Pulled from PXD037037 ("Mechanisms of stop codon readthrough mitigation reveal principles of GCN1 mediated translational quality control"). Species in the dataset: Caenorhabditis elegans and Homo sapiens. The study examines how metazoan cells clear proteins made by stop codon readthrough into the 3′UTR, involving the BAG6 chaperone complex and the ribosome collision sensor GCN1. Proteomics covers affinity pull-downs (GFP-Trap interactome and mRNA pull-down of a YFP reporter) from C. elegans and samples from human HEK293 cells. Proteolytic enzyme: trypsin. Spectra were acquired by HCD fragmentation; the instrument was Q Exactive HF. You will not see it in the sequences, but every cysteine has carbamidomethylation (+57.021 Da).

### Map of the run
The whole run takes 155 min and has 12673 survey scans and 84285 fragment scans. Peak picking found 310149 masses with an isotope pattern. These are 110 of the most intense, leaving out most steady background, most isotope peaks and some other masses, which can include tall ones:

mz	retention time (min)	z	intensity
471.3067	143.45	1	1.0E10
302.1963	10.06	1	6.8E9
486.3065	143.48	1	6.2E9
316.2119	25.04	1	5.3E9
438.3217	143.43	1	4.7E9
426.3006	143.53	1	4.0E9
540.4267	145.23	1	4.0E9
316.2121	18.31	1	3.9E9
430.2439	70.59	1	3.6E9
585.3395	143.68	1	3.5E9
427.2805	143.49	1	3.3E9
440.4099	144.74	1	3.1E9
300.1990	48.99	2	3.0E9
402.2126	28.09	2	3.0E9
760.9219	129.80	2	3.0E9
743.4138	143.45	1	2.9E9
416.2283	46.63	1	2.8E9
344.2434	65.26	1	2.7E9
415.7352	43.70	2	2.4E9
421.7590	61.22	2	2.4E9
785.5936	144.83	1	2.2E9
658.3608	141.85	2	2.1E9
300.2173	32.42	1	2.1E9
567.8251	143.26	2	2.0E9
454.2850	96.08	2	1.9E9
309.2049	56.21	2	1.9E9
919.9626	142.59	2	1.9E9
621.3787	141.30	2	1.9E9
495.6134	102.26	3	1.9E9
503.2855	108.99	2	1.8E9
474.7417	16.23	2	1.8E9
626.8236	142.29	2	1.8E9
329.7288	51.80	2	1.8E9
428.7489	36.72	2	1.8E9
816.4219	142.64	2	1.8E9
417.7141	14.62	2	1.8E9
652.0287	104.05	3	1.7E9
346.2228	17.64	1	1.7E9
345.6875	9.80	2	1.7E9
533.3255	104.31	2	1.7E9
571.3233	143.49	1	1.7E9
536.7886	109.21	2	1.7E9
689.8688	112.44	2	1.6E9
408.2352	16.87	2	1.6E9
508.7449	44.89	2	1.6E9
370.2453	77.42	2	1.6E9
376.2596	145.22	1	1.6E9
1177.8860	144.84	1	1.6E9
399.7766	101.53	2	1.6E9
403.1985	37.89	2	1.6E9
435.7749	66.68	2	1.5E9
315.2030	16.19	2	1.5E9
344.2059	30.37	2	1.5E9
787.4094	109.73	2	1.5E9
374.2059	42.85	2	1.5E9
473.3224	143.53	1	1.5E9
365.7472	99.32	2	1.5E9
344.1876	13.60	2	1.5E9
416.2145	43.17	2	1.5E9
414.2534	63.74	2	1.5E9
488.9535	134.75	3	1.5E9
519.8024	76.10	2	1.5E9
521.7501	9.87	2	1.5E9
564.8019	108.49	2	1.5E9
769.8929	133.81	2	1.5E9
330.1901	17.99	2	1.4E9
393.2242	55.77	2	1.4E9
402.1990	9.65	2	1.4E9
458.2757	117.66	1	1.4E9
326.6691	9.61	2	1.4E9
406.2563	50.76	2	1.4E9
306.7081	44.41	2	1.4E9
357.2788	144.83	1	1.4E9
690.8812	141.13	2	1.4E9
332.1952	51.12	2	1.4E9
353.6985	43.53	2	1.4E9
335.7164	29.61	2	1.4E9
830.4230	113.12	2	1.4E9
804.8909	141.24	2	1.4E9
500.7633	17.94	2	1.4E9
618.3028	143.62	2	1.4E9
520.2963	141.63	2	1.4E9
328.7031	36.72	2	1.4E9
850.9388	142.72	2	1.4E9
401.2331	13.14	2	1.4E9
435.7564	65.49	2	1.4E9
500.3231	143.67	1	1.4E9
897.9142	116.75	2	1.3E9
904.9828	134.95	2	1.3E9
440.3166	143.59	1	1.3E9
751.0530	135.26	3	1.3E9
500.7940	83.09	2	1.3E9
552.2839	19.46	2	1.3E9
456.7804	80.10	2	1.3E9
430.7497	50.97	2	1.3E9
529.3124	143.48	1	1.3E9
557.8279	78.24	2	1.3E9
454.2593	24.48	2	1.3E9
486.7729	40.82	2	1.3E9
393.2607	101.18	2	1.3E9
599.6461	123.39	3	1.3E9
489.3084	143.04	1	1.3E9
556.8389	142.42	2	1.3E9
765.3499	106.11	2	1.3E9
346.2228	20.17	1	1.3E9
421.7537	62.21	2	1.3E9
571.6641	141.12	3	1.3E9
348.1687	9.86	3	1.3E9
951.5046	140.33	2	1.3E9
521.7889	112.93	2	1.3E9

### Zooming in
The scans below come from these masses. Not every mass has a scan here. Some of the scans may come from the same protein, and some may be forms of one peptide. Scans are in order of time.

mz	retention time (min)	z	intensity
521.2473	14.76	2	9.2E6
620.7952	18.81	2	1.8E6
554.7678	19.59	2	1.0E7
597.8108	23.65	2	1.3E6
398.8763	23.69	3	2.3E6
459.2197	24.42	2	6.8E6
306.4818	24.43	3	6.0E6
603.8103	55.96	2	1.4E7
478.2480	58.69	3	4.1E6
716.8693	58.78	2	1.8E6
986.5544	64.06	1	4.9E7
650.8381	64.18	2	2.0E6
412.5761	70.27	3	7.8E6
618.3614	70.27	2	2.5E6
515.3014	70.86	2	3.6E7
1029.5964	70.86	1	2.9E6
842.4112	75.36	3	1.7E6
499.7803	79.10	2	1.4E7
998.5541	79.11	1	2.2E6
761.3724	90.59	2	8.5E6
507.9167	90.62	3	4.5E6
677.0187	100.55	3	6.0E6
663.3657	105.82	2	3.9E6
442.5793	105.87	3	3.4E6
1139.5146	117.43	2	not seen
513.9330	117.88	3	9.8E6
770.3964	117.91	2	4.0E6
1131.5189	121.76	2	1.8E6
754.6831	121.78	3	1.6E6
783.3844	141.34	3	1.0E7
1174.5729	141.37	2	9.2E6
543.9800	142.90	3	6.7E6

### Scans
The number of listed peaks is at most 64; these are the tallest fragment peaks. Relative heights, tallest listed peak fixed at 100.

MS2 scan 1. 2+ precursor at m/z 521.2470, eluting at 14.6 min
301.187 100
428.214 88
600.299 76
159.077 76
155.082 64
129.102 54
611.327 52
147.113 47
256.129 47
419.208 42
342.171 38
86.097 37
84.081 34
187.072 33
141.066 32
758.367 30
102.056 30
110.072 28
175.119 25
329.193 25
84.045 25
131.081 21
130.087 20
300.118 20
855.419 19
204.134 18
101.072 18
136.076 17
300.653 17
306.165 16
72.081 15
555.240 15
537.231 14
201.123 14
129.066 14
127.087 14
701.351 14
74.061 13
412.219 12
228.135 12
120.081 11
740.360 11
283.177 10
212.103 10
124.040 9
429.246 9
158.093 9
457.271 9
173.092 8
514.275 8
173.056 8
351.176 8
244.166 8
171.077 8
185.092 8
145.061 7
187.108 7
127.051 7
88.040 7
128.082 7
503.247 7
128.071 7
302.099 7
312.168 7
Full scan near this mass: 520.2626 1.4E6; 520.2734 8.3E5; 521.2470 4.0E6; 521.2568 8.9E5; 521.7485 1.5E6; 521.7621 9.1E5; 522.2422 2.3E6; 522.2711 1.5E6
Assignments:
74.061  T immonium
84.045  E-18 immonium
84.081  K-17 immonium
102.056  E immonium
127.087  int. PG-28
129.102  y1-18
130.087  y1-17
147.113  y1
155.082  int. PG
159.077  a2
171.077  int. P(ox)G
187.072  b2
187.108  y2-17
204.134  y2
256.129  a3
283.177  y3-18
300.118  int. P(ox)GE
300.653  y6(2+)
301.187  y3
342.171  y7-18(2+)
351.176  y7(2+)
412.219  y4-18
419.208  y9-18(2+)
428.214  y9(2+)
537.231  b6-18
555.240  b6
600.299  y6
701.351  y7
740.360  y8-18
758.367  y8
855.419  y9
Plausible peptides:
1) GEPGTP(ox)GEPGK (60%)
Source protein: Nematode cuticle collagen N-terminal domain-containing protein (dpy-4, O62432), if the peptide is right

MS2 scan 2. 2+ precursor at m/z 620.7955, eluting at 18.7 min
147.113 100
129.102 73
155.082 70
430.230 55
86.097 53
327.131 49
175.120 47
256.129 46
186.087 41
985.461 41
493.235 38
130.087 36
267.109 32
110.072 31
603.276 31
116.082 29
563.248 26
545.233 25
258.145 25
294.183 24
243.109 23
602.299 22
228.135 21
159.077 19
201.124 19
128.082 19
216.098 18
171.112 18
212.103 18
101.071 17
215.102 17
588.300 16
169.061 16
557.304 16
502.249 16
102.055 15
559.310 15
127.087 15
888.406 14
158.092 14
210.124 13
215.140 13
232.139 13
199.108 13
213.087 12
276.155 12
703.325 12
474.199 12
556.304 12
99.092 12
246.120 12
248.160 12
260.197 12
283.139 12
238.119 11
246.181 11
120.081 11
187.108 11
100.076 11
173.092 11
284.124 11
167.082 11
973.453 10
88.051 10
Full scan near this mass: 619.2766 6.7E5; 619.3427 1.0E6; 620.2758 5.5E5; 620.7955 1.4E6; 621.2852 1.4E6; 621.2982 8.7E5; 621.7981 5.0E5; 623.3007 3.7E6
Assignments:
101.071  Q immonium
102.055  E immonium
127.087  a2
129.102  y1-18
130.087  y1-17
147.113  y1
155.082  b2
228.135  a3
238.119  b3-18
256.129  b3
258.145  y2-18
276.155  y2
283.139  int. PGQ
284.124  int. PGE
430.230  y4
493.235  y10(2+)
588.300  y6
703.325  y7
888.406  y9
985.461  y10
Plausible peptides:
1) PGTPGQDGTPGEK (99%)
Source protein: Nematode cuticle collagen N-terminal domain-containing protein (dpy-4, O62432)

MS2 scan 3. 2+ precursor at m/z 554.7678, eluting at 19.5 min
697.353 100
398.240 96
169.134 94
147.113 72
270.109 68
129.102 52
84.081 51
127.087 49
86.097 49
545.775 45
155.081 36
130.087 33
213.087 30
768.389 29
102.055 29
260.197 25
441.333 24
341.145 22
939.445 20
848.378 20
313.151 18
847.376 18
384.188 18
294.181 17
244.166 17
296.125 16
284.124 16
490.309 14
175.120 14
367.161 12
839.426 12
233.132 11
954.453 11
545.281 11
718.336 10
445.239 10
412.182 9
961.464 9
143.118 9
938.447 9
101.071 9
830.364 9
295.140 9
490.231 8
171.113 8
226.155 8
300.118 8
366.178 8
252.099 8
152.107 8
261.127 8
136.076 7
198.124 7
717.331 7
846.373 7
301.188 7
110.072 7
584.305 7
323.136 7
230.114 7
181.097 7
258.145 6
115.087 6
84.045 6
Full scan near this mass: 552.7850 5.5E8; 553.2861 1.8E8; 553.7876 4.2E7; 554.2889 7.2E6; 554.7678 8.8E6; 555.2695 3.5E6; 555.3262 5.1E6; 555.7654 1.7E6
Assignments:
84.045  E-18 immonium
84.081  K-17 immonium
102.055  E immonium
127.087  a2
129.102  y1-18
130.087  y1-17
147.113  y1
155.081  b2
213.087  int. PD
226.155  y2-18
244.166  y2
252.099  b3-18
270.109  b3
284.124  int. PDA
300.118  int. P(ox)GE
301.188  y3
313.151  a4
323.136  b4-18
341.145  b4
384.188  a5
398.240  y4
412.182  b5
584.305  y6
697.353  y7
768.389  y8
839.426  y9
954.453  y10
Plausible peptides:
1) GPDAAP(ox)GEPGPK (90%)
Source protein: Nematode cuticle collagen N-terminal domain-containing protein (dpy-4, O62432)

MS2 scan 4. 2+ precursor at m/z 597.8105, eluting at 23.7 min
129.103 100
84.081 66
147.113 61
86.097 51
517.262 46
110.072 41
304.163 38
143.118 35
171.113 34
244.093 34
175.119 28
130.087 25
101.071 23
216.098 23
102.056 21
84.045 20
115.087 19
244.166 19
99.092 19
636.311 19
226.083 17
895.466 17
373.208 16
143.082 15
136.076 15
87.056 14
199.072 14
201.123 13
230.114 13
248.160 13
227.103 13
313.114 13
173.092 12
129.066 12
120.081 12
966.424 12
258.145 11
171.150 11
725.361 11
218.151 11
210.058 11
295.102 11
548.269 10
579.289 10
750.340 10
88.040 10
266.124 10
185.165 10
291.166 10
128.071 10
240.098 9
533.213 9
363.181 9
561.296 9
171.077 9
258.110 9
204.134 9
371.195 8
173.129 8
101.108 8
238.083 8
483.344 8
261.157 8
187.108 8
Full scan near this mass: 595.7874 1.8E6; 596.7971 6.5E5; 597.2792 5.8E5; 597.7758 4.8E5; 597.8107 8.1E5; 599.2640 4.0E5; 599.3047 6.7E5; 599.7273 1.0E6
Assignments:
84.045  E-18 immonium
84.081  K-17 immonium
86.097  L/I immonium
101.108  K immonium
102.056  E immonium
110.072  H immonium
129.103  y1-18
130.087  y1-17
143.118  a2
147.113  y1
171.113  b2
187.108  y2-17
204.134  y2
240.098  int. AEG-18
258.110  int. AEG
291.166  y3
363.181  y7(2+)
371.195  int. AEGL
517.262  y5
548.269  y11(2+)
636.311  y6-18
725.361  y7
895.466  y9
Plausible peptides:
1) VAEGLAHPESGK (99%)
Source protein: Protein phosphatase inhibitor 2 (szy-2, Q9N537)

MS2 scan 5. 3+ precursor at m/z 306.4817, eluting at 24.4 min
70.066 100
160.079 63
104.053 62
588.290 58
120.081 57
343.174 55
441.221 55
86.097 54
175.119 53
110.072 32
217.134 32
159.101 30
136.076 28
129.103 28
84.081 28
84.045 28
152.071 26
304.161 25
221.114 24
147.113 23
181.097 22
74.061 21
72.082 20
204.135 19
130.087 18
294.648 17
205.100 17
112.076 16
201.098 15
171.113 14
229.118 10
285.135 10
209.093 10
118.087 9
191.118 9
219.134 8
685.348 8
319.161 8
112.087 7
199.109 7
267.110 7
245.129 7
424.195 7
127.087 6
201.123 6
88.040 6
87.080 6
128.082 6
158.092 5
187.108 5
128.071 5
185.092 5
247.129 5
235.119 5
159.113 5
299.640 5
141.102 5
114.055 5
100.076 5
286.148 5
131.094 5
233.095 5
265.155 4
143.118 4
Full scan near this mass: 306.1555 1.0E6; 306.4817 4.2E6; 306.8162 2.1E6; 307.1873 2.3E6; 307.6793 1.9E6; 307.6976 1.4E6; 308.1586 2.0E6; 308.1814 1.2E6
Assignments:
70.066  P immonium
74.061  T immonium
84.045  E-18 immonium
104.053  M immonium
110.072  H immonium
112.087  R-17 immonium
120.081  F immonium
158.092  y1-17
171.113  int. TP-28
175.119  y1
181.097  int. TP-18
199.109  int. TP
205.100  a2
217.134  int. PF-28
221.114  y3(2+)
229.118  y5(3+)
233.095  b2
245.129  int. PF
267.110  int. HE
285.135  int. FH
286.148  y2-18
294.648  y4(2+)
304.161  y2
343.174  y5(2+)
424.195  y3-17
441.221  y3
588.290  y4
685.348  y5
Plausible peptides:
1) MTPFHER (99%)
Source protein: Uncharacterized helicase C28H8.3 (C28H8.3, Q09475)

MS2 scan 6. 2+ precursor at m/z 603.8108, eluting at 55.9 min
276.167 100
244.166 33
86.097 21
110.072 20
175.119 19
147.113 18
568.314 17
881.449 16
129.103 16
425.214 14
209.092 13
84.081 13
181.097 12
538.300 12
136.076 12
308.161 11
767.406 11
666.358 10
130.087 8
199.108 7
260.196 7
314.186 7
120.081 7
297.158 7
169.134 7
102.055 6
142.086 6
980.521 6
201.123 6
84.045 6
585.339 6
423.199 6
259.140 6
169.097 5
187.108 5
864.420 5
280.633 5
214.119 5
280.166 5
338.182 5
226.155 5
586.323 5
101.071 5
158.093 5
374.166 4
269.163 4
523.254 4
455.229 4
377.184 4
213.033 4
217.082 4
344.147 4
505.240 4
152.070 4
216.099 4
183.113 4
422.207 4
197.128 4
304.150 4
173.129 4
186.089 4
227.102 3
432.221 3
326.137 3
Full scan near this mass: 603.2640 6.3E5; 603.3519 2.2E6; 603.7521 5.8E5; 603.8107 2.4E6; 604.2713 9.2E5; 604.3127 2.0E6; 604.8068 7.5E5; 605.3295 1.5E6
Assignments:
84.045  E-18 immonium
86.097  L/I immonium
101.071  Q immonium
102.055  a1
136.076  Y immonium
158.093  y1-17
175.119  y1
199.108  a2
209.092  b2-18
227.102  b2
308.161  b3-18
338.182  y2
422.207  b4-18
425.214  y3
432.221  y7-18(2+)
523.254  b5-18
538.300  y4
666.358  y5
767.406  y6
864.420  y7-17
881.449  y7
980.521  y8
Plausible peptides:
1) EPVNTQLSYR (99%)
Source protein: Uncharacterized helicase C28H8.3 (C28H8.3, Q09475)

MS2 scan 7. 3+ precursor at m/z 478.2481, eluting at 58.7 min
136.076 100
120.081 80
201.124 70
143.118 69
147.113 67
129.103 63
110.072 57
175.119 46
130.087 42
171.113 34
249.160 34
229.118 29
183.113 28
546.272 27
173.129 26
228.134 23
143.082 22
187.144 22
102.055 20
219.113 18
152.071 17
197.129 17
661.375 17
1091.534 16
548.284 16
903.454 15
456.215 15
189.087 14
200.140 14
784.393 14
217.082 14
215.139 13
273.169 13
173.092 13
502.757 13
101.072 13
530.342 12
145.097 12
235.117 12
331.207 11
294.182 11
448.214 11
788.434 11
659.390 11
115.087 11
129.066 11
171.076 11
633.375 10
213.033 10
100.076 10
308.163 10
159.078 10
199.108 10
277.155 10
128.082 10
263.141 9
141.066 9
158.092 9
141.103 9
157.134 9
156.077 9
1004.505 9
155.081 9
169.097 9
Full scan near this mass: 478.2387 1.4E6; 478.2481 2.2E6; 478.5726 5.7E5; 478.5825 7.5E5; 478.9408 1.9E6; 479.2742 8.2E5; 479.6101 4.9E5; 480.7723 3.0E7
Assignments:
102.055  E immonium
158.092  y1-17
175.119  y1
201.124  a2
229.118  b2
502.757  y8(2+)
530.342  y4
546.272  y9(2+)
659.390  y5
788.434  y6
903.454  y7
1004.505  y8
1091.534  y9
Plausible peptides:
1) LDISTDEEINKR (99%)
Source protein: Choline/carnitine acyltransferase domain-containing protein (B0395.3, Q17499)

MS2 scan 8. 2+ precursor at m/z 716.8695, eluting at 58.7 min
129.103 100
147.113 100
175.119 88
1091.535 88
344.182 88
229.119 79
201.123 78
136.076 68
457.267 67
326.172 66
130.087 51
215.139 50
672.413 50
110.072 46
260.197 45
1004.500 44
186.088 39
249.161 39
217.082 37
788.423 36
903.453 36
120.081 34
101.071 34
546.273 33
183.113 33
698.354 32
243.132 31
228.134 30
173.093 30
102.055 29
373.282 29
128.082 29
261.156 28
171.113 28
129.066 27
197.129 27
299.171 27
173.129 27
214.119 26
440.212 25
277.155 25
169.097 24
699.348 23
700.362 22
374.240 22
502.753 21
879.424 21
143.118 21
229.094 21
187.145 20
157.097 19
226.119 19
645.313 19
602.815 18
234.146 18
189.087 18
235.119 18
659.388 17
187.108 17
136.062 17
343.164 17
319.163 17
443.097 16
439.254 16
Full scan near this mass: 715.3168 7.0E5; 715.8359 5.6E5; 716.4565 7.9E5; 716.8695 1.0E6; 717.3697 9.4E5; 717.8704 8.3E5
Same neutral mass as scan 7, at another charge and at about the same time. Shared peaks include that scan's y1, y5, y6, y7, y8, y8(2+), y9 and y9(2+).
Assignments:
102.055  E immonium
175.119  y1
201.123  a2
229.119  b2
502.753  y8(2+)
546.273  y9(2+)
602.815  y10(2+)
645.313  b6
659.388  y5
788.423  y6
903.453  y7
1004.500  y8
1091.535  y9
Plausible peptides:
1) LDISTDEEINKR (99%)
Source protein: Choline/carnitine acyltransferase domain-containing protein (B0395.3, Q17499)

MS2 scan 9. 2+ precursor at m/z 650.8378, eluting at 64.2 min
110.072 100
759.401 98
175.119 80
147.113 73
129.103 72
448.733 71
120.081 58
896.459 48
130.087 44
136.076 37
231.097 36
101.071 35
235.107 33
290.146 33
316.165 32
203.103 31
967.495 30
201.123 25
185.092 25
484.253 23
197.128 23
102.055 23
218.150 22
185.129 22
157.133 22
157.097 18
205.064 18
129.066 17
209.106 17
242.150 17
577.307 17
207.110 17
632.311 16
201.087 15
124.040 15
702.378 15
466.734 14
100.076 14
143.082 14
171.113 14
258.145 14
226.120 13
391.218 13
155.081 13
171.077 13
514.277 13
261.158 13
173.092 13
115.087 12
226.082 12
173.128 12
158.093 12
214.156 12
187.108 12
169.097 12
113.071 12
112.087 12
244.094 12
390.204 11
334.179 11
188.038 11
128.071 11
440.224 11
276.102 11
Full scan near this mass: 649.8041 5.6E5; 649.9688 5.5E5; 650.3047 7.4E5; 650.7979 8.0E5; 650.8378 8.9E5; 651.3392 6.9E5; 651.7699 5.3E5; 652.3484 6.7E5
Assignments:
101.071  int. GA-28
102.055  E immonium
110.072  H immonium
112.087  R-17 immonium
120.081  F immonium
129.066  int. GA
157.133  int. AL-28
158.093  y1-17
169.097  int. SV-18
171.113  int. VA
175.119  y1
185.129  int. AL
187.108  int. SV
207.110  a2
235.107  b2
242.150  int. GAL
258.145  int. SVA
290.146  y2
316.165  b3-18
334.179  b3
440.224  y8-17(2+)
448.733  y8(2+)
484.253  y9(2+)
577.307  y11(2+)
702.378  y6
759.401  y7
896.459  y8
967.495  y9
Plausible peptides:
1) FSVAHGALVEDR (99%)
Source protein: TPR_REGION domain-containing protein (ddl-3, Q9XW00)

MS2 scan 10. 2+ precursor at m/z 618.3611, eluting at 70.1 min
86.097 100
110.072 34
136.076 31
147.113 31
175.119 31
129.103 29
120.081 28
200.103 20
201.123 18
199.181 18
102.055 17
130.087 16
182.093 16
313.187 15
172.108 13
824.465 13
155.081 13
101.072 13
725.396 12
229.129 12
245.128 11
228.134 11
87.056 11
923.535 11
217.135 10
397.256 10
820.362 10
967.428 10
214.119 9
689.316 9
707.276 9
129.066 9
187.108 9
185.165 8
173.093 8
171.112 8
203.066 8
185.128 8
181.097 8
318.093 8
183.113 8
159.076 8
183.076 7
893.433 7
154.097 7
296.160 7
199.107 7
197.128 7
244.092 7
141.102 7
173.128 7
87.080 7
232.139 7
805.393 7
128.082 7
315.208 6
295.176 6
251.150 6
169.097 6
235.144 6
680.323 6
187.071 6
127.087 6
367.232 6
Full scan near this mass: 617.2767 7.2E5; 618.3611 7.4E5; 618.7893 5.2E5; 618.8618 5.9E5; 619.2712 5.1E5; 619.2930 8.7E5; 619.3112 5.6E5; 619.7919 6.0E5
Assignments:
86.097  L/I immonium
87.056  N immonium
101.072  a1
110.072  H immonium
129.103  y1-18
130.087  y1-17
147.113  y1
172.108  a2
182.093  b2-18
183.076  b2-17
200.103  b2
295.176  b3-18
296.160  b3-17
313.187  b3
397.256  y3
725.396  y6
824.465  y7
923.535  y8
Plausible peptides:
1) QAIVVNVDHIK (99%)
Source protein: DNA replication licensing factor MCM7 (mcm-7, O16297)

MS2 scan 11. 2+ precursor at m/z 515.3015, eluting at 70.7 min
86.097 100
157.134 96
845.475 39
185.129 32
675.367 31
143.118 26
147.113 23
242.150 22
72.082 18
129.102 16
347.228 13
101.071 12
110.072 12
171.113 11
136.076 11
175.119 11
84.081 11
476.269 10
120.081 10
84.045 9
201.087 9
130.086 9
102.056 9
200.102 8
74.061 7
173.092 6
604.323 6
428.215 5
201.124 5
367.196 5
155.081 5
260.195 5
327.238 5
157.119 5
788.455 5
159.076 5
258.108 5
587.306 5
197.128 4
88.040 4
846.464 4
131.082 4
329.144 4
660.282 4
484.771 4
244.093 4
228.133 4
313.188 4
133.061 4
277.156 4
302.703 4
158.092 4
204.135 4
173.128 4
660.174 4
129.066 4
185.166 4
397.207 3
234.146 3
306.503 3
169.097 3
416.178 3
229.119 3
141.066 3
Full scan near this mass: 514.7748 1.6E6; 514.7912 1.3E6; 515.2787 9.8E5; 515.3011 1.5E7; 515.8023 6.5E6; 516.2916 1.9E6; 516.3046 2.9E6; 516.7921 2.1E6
Assignments:
84.045  E-18 immonium
84.081  K-17 immonium
86.097  L/I immonium
101.071  Q immonium
102.056  E immonium
129.102  y1-18
130.086  y1-17
143.118  int. LG-28
147.113  y1
157.134  a2
171.113  int. LG
173.128  int. SL-28
185.129  b2
200.102  int. AQ
201.124  int. SL
242.150  b3
258.108  int. QE
260.195  y2
313.188  int. IAQ
329.144  int. AQE
347.228  y3
416.178  int. AQES
476.269  y4
587.306  y5-17
604.323  y5
675.367  y6
788.455  y7
845.475  y8
Plausible peptides:
1) ALGIAQESLK (99%)
Source protein: T-complex protein 1 subunit beta (cct-2, P47207)

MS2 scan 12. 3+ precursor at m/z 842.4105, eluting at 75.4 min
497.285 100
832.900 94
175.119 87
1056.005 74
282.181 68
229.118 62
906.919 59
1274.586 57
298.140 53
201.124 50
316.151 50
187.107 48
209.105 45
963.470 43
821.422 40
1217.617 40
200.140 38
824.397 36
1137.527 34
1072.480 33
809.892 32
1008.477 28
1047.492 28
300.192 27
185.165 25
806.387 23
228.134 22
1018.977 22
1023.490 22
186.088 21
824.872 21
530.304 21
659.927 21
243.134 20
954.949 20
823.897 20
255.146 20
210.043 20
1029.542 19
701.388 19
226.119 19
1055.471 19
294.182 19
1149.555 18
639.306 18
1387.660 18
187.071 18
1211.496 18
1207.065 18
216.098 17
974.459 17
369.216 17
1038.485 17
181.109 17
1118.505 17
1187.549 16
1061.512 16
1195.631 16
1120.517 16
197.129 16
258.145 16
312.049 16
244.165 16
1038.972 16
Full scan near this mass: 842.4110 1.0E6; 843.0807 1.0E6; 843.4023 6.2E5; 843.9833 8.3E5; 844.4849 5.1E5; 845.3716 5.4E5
Assignments:
175.119  y1
201.124  a2
229.118  b2
298.140  b3-18
316.151  b3
530.304  y5
806.387  y14(2+)
821.422  y7
906.919  y16(2+)
954.949  y17-17(2+)
963.470  y17(2+)
1018.977  y18-17(2+)
1023.490  y9
1047.492  y19-17(2+)
1056.005  y19(2+)
1137.527  y10
1274.586  y11
1387.660  y12
Plausible peptides:
1) LDSVGQISNSHLHNSDQYGLNAR (99%)
Source protein: RNA-directed RNA polymerase (ego-1, G5EBQ3)

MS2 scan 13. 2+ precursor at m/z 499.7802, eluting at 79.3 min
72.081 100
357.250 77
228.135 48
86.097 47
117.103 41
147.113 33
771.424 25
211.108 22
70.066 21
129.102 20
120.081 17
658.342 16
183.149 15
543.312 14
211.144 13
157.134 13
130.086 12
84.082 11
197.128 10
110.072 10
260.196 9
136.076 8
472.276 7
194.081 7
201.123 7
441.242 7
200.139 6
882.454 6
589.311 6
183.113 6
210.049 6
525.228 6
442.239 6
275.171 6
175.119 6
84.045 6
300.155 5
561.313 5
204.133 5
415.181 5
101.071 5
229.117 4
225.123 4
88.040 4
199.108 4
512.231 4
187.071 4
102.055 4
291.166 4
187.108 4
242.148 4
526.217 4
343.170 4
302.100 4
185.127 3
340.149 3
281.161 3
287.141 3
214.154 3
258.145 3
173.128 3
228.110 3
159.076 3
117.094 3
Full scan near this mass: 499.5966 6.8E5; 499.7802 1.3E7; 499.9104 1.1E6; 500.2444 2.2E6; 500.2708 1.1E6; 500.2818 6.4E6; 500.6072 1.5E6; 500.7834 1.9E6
Assignments:
70.066  P immonium
72.081  V immonium
84.045  Q-17 immonium
84.082  K-17 immonium
86.097  L/I immonium
88.040  D immonium
101.071  Q immonium
129.102  y1-18
130.086  y1-17
147.113  y1
159.076  int. DA-28
183.149  int. PL-28
187.071  int. DA
200.139  a2
201.123  int. LD-28
211.108  b2-17
211.144  int. PL
214.154  int. QL-28
228.135  b2
229.117  int. LD
242.148  int. QL
260.196  y2
300.155  int. LDA
302.100  int. DAD
357.250  y3
415.181  int. LDAD
441.242  y8-18(2+)
472.276  y4
543.312  y5
658.342  y6
771.424  y7
882.454  y8-17
Plausible peptides:
1) VQLDADPLK (99%)
Source protein: TPR_REGION domain-containing protein (ddl-3, Q9XW00)
Apparently also in the isolation window: ARDVFPTCFEGAK (3+, m/z 499.91): y3 275.171, b3 343.170, b4 442.239, b5 589.311

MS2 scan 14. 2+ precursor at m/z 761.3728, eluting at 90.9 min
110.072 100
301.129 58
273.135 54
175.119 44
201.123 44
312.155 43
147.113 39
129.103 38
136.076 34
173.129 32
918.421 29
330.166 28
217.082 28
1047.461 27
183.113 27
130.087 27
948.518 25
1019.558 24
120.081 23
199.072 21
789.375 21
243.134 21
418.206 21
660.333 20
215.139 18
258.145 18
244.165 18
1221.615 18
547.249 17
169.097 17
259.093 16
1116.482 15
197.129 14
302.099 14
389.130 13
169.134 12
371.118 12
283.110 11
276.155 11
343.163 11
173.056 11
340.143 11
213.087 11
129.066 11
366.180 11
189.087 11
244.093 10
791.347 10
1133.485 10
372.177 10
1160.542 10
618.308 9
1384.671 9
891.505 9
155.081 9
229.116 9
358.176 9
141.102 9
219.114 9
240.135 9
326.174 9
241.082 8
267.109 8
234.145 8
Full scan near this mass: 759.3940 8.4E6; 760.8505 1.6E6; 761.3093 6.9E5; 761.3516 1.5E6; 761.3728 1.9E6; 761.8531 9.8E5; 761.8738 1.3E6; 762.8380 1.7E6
Assignments:
110.072  H immonium
120.081  F immonium
129.103  y1-18
130.087  y1-17
136.076  Y immonium
147.113  y1
258.145  y2-18
273.135  a2
276.155  y2
301.129  b2
343.163  int. LND
618.308  y5
791.347  b6
1116.482  b9-17
1221.615  y10
1384.671  y11
Plausible peptides:
1) HYTQNFLNDLEK (99%)
Source protein: TPR_REGION domain-containing protein (ddl-3, Q9XW00)

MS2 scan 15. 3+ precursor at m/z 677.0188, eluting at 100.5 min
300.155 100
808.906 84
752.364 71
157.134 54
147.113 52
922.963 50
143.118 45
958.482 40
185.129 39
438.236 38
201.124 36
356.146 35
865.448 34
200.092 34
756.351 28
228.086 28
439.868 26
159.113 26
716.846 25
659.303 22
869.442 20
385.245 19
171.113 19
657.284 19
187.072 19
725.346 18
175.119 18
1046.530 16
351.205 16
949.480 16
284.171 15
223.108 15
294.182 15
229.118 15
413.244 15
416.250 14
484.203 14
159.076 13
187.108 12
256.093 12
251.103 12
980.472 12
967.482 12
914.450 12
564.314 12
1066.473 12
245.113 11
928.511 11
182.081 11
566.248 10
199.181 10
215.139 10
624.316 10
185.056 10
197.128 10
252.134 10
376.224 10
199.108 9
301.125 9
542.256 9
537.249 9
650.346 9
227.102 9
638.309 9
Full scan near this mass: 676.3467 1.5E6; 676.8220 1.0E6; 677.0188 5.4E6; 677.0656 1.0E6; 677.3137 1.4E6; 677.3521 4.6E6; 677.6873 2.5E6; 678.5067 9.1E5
Assignments:
147.113  y1
157.134  a2
159.076  int. SA
185.129  b2
187.072  int. AD
201.124  int. DI-28
229.118  int. DI
294.182  y2
300.155  b3
351.205  y3
385.245  a4
413.244  b4
438.236  y4
638.309  y6
716.846  y13(2+)
725.346  y7
752.364  y14(2+)
808.906  y15(2+)
865.448  y16(2+)
914.450  y17-17(2+)
922.963  y17(2+)
958.482  y18(2+)
967.482  y9
Plausible peptides:
1) LADILAHRGDLESAESGFK (99%)
Source protein: TPR_REGION domain-containing protein (ddl-3, Q9XW00)

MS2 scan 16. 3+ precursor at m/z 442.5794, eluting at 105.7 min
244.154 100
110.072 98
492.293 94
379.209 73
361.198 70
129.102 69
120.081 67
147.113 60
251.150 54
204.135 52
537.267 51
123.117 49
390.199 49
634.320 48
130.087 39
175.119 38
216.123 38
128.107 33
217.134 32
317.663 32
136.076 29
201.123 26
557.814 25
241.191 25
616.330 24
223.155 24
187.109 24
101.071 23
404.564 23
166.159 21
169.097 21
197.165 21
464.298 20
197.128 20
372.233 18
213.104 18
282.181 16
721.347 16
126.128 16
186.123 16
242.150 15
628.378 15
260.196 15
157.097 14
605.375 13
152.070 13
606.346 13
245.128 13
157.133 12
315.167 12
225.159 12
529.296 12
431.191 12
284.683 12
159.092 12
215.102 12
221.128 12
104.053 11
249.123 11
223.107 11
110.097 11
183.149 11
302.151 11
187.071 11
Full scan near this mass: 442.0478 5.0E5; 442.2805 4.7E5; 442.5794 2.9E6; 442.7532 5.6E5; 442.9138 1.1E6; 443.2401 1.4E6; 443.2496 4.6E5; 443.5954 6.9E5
Assignments:
101.071  Q immonium
110.072  H immonium
120.081  F immonium
129.102  y1-18
130.087  y1-17
147.113  y1
186.123  y2-18
187.071  int. GE
187.109  y2-17
201.123  int. LS
204.135  y2
217.134  int. PF-28
223.155  a2
242.150  int. LQ
245.128  int. PF
251.150  b2
302.151  int. PFG
315.167  y3-18
317.663  y6(2+)
361.198  b3-18
379.209  b3
390.199  y4
431.191  int. PFGE
464.298  a4
492.293  b4
537.267  y5
605.375  b5
634.320  y6
721.347  y7
Plausible peptides:
1) HLQLLSPFGEGK (99%)
Source protein: Uncharacterized helicase C28H8.3 (C28H8.3, Q09475)

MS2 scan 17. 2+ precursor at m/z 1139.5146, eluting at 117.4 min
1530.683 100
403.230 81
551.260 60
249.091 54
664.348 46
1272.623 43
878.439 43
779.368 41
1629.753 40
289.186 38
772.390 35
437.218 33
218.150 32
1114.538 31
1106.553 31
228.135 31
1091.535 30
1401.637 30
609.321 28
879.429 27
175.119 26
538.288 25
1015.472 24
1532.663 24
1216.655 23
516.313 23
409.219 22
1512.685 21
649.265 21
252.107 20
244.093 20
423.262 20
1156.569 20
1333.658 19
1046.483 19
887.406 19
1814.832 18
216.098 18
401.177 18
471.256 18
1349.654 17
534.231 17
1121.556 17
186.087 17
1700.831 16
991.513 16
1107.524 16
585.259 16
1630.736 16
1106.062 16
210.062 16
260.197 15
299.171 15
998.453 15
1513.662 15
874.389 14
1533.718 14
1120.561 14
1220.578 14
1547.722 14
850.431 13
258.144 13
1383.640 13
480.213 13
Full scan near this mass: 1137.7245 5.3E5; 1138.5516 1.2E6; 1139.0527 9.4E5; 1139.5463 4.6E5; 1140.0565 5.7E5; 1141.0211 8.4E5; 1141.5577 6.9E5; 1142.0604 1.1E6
Assignments:
249.091  b2
258.144  int. GTV
260.197  y2
401.177  int. SQNA
423.262  y3
538.288  y4
585.259  b6-64
609.321  y5
649.265  b6
772.390  y6
887.406  y7
998.453  y8-17
1015.472  y8
1114.538  y9
1272.623  y11
1383.640  y12-18
1401.637  y12
1512.685  y13-18
1513.662  y13-17
1530.683  y13
1629.753  y14
1700.831  y15
1814.832  y16
Plausible peptides:
1) M(ox)TSQNAVEEGTVQDYADYLK (99%)
Source protein: Uncharacterized helicase C28H8.3 (C28H8.3, Q09475)

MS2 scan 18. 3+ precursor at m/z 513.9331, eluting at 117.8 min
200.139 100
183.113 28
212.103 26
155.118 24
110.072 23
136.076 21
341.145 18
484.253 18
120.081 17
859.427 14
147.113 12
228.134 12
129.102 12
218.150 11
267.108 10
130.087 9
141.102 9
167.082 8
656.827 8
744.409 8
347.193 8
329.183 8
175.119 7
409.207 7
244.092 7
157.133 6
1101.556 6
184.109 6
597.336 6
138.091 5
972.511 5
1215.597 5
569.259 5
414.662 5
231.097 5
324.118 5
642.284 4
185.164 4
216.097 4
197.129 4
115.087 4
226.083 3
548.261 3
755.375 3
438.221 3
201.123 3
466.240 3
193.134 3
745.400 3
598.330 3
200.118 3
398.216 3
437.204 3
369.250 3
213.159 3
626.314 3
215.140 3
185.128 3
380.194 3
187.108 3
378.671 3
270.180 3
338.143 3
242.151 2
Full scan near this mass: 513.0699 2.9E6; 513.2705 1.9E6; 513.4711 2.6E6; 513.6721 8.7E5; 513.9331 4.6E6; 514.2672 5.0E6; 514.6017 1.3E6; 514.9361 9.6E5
Assignments:
110.072  H immonium
120.081  F immonium
129.102  y1-18
130.087  y1-17
147.113  y1
184.109  int. PN-28
200.139  a2
201.123  y2-17
212.103  int. PN
216.097  int. NE-28
218.150  y2
226.083  int. NE-18
228.134  b2
244.092  int. NE
267.108  int. HE
329.183  y3-18
341.145  int. PNE
347.193  y3
380.194  int. LHE
398.216  int. FLH
438.221  y11(3+)
466.240  y4-18
484.253  y4
569.259  int. PNELD
597.336  y5
656.827  y11(2+)
744.409  y6
859.427  y7
972.511  y8
1101.556  y9
1215.597  y10
Plausible peptides:
1) NLPNELDFLHEAK (99%)
Source protein: ABC1 atypical kinase-like domain-containing protein (CELE_D2023.6, O17735)

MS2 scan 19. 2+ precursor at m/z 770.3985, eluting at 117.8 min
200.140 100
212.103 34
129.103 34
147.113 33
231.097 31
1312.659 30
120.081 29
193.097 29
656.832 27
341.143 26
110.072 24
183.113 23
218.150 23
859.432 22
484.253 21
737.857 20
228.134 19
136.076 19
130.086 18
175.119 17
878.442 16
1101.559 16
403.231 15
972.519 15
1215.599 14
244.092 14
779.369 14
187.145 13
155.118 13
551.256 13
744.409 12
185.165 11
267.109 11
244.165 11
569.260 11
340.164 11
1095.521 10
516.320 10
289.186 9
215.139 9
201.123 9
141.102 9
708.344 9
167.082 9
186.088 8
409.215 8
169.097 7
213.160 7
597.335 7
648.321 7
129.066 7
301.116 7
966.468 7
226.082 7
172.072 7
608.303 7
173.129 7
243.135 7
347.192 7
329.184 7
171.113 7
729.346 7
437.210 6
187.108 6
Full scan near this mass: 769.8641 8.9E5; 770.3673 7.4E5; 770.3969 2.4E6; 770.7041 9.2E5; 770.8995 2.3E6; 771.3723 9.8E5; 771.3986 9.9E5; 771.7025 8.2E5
Same neutral mass as scan 18, at another charge and at about the same time. Recurring here: that scan's y4, y5, y6, y7, y8, y9, y10 and y11(2+).
Assignments:
110.072  H immonium
120.081  F immonium
129.103  y1-18
130.086  y1-17
147.113  y1
200.140  a2
201.123  y2-17
212.103  int. PN
215.139  int. EL-28
218.150  y2
226.082  int. NE-18
228.134  b2
243.135  int. EL
244.092  int. NE
267.109  int. HE
329.184  y3-18
347.192  y3
484.253  y4
569.260  int. PNELD
597.335  y5
608.303  y10(2+)
648.321  y11-17(2+)
656.832  y11(2+)
744.409  y6
859.432  y7
972.519  y8
1101.559  y9
1215.599  y10
1312.659  y11
Plausible peptides:
1) NLPNELDFLHEAK (99%)
Source protein: ABC1 atypical kinase-like domain-containing protein (CELE_D2023.6, O17735)

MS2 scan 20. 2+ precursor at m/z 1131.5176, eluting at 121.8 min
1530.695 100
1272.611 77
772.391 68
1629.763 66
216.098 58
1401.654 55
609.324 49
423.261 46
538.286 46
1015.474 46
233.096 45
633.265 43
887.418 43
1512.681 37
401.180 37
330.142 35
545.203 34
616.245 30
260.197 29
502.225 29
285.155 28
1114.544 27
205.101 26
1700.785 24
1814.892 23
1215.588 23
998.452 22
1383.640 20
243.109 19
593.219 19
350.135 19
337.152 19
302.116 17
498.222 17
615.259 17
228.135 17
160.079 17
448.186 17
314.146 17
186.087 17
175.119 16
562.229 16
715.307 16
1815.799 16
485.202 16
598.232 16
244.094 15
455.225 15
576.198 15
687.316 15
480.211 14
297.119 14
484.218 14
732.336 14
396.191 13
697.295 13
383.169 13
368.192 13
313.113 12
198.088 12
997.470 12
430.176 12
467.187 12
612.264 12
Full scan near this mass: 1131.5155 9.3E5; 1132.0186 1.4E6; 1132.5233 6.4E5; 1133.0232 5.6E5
Against scan 17, this peptide measures about 15.99 Da lighter. Recurring here: that scan's y6, y7, y8, y9, y11, y12, y13 and y14. Shifted by that mass: that scan's b2 to 233.096, b6 to 633.265.
Assignments:
186.087  int. NA
198.088  int. SQ-18
205.101  a2
216.098  int. SQ
228.135  int. VQ
233.096  b2
243.109  int. QN
244.094  int. QD
260.197  y2
285.155  int. NAV
302.116  b3-18
314.146  int. QNA
330.142  int. SQN
350.135  int. DYA
401.180  int. SQNA
423.261  y3
430.176  b4-18
448.186  b4
538.286  y4
545.203  b5-17
562.229  b5
609.324  y5
615.259  b6-18
616.245  b6-17
633.265  b6
715.307  b7-17
732.336  b7
772.391  y6
887.418  y7
997.470  y8-18
998.452  y8-17
1015.474  y8
1114.544  y9
1215.588  y10
1272.611  y11
1383.640  y12-18
1401.654  y12
1512.681  y13-18
1530.695  y13
1629.763  y14
Plausible peptides:
1) MTSQNAVEEGTVQDYADYLK (99%)
Source protein: Uncharacterized helicase C28H8.3 (C28H8.3, Q09475)

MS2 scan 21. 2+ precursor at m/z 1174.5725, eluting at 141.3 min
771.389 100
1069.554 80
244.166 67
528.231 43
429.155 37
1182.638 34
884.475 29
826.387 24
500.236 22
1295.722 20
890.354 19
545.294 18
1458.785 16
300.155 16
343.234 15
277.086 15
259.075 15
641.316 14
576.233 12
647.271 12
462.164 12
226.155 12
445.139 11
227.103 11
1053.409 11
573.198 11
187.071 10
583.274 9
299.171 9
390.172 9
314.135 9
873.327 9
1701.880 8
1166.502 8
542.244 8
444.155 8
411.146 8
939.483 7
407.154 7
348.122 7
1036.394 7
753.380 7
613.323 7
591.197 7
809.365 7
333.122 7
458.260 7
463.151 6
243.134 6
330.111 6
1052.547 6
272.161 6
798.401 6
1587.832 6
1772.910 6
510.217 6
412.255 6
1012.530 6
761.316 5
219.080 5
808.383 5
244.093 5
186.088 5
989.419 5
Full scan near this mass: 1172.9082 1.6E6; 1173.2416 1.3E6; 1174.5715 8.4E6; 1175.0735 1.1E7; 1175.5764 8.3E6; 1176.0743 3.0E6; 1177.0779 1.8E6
Assignments:
186.088  int. AN
187.071  b2
219.080  int. M(ox)A
226.155  y2-18
227.103  int. PE
243.134  int. IE
244.093  int. NE
244.166  y2
259.075  int. EM(ox)-18
272.161  a3
277.086  int. EM(ox)
299.171  int. IGQ
300.155  b3
314.135  int. PES
330.111  int. EM(ox)A-18
333.122  int. M(ox)AN
343.234  y3
348.122  int. EM(ox)A
390.172  int. IEM(ox)
407.154  int. NEY
412.255  int. LIGQ
458.260  y4
462.164  int. EM(ox)AN
528.231  int. PESDV
545.294  y5
576.233  b5
583.274  b6-64
647.271  b6
753.380  y7-18
761.316  b7
771.389  y7
873.327  b8-17
884.475  y8
890.354  b8
989.419  b9-64
1012.530  y9
1036.394  b9-17
1069.554  y10
1166.502  b10
1182.638  y11
1295.722  y12
1458.785  y13
1587.832  y14
1701.880  y15
1772.910  y16
Plausible peptides:
1) DAIEM(ox)ANEYLIGQLPESDVPK (99%)
Source protein: Cytochrome b5 heme-binding domain-containing protein (cytb-5.2, O01816)

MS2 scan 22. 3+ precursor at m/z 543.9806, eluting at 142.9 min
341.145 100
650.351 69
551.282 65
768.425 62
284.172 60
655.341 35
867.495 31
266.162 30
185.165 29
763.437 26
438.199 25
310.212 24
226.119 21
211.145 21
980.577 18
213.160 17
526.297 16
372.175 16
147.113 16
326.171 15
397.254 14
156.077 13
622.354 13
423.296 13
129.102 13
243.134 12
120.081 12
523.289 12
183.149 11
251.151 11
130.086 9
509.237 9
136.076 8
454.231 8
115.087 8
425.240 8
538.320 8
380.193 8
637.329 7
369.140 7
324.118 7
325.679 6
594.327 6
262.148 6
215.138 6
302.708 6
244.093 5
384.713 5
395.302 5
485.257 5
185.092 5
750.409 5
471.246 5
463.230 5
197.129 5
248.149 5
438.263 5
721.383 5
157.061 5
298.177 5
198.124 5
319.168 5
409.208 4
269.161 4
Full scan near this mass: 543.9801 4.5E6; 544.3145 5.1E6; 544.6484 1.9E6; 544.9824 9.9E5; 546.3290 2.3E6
Assignments:
129.102  y1-18
130.086  y1-17
147.113  y1
183.149  int. PL-28
185.165  int. LV-28
198.124  a2
211.145  int. PL
213.160  int. LV
215.138  int. LE-28
226.119  b2
243.134  int. LE
244.093  int. QD
251.151  int. LH
266.162  y2-18
284.172  y2
310.212  int. PLV
319.168  y5-18(2+)
324.118  b3-17
326.171  int. DPL
341.145  b3
372.175  int. LEE
380.193  int. ELH
384.713  y6(2+)
397.254  y3
423.296  int. PLVL
425.240  int. DPLV
438.199  b4
454.231  int. QDPL
471.246  int. VLEE
485.257  int. LEEL
509.237  int. EELH
523.289  a5
526.297  y4
551.282  b5
622.354  a6
637.329  y5-18
650.351  b6
655.341  y5
750.409  y6-18
763.437  b7
768.425  y6
867.495  y7
980.577  y8
Plausible peptides:
1) PQDPLVLVLEELHK (99%)
Source protein: Uncharacterized helicase C28H8.3 (C28H8.3, Q09475)

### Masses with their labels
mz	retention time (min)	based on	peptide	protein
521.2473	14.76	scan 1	GEPGTP(ox)GEPGK (uncertain)	dpy-4, if the peptide is right
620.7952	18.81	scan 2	PGTPGQDGTPGEK	dpy-4
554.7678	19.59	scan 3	GPDAAP(ox)GEPGPK	dpy-4
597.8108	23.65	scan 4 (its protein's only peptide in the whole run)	VAEGLAHPESGK	szy-2 (rests on one peptide)
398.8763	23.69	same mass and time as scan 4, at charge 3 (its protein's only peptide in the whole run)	VAEGLAHPESGK	szy-2 (rests on one peptide)
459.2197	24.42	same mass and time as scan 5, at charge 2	MTPFHER	C28H8.3
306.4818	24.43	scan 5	MTPFHER	C28H8.3
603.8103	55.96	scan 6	EPVNTQLSYR	C28H8.3
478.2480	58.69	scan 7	LDISTDEEINKR	Choline/carnitine acyltransferase domain-containing protein (Q17499)
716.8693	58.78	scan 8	LDISTDEEINKR	Choline/carnitine acyltransferase domain-containing protein (Q17499)
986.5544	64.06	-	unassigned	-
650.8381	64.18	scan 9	FSVAHGALVEDR	ddl-3
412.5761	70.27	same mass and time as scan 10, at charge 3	QAIVVNVDHIK	mcm-7
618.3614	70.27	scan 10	QAIVVNVDHIK	mcm-7
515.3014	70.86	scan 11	ALGIAQESLK	cct-2
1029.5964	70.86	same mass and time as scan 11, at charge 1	ALGIAQESLK	cct-2
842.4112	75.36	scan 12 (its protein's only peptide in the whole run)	LDSVGQISNSHLHNSDQYGLNAR	ego-1 (rests on one peptide)
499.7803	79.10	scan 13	VQLDADPLK	ddl-3
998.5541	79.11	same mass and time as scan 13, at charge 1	VQLDADPLK	ddl-3
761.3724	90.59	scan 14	HYTQNFLNDLEK	ddl-3
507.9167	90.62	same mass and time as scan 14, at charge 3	HYTQNFLNDLEK	ddl-3
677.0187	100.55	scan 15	LADILAHRGDLESAESGFK	ddl-3
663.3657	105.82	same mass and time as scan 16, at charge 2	HLQLLSPFGEGK	C28H8.3
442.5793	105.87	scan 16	HLQLLSPFGEGK	C28H8.3
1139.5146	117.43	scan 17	M(ox)TSQNAVEEGTVQDYADYLK	C28H8.3
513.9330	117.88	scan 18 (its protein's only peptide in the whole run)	NLPNELDFLHEAK	ABC1 atypical kinase-like domain-containing protein (O17735) (rests on one peptide)
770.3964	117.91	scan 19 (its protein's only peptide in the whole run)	NLPNELDFLHEAK	ABC1 atypical kinase-like domain-containing protein (O17735) (rests on one peptide)
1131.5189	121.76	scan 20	MTSQNAVEEGTVQDYADYLK	C28H8.3
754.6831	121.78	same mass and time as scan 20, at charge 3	MTSQNAVEEGTVQDYADYLK	C28H8.3
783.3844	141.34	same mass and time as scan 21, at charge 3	DAIEM(ox)ANEYLIGQLPESDVPK	cytb-5.2
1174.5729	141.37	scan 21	DAIEM(ox)ANEYLIGQLPESDVPK	cytb-5.2
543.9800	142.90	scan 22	PQDPLVLVLEELHK	C28H8.3

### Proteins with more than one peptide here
- Scans 2 and 3: 2 peptides of Nematode cuticle collagen N-terminal domain-containing protein (dpy-4, O62432). These scans cover residues 165-176 and 256-268 of its 289 residues. Scan 1 may belong here too.
- Scans 5, 6, 16, 17, 20 and 22: 5 peptides of Uncharacterized helicase C28H8.3 (C28H8.3, Q09475). These scans cover residues 488-507, 1108-1117, 1458-1469, 1527-1533 and 1685-1698 of its 1714 residues.
- Scans 9, 13, 14 and 15: 4 peptides of TPR_REGION domain-containing protein (ddl-3, Q9XW00). These scans cover residues 86-94, 183-201, 218-229 and 372-383 of its 396 residues.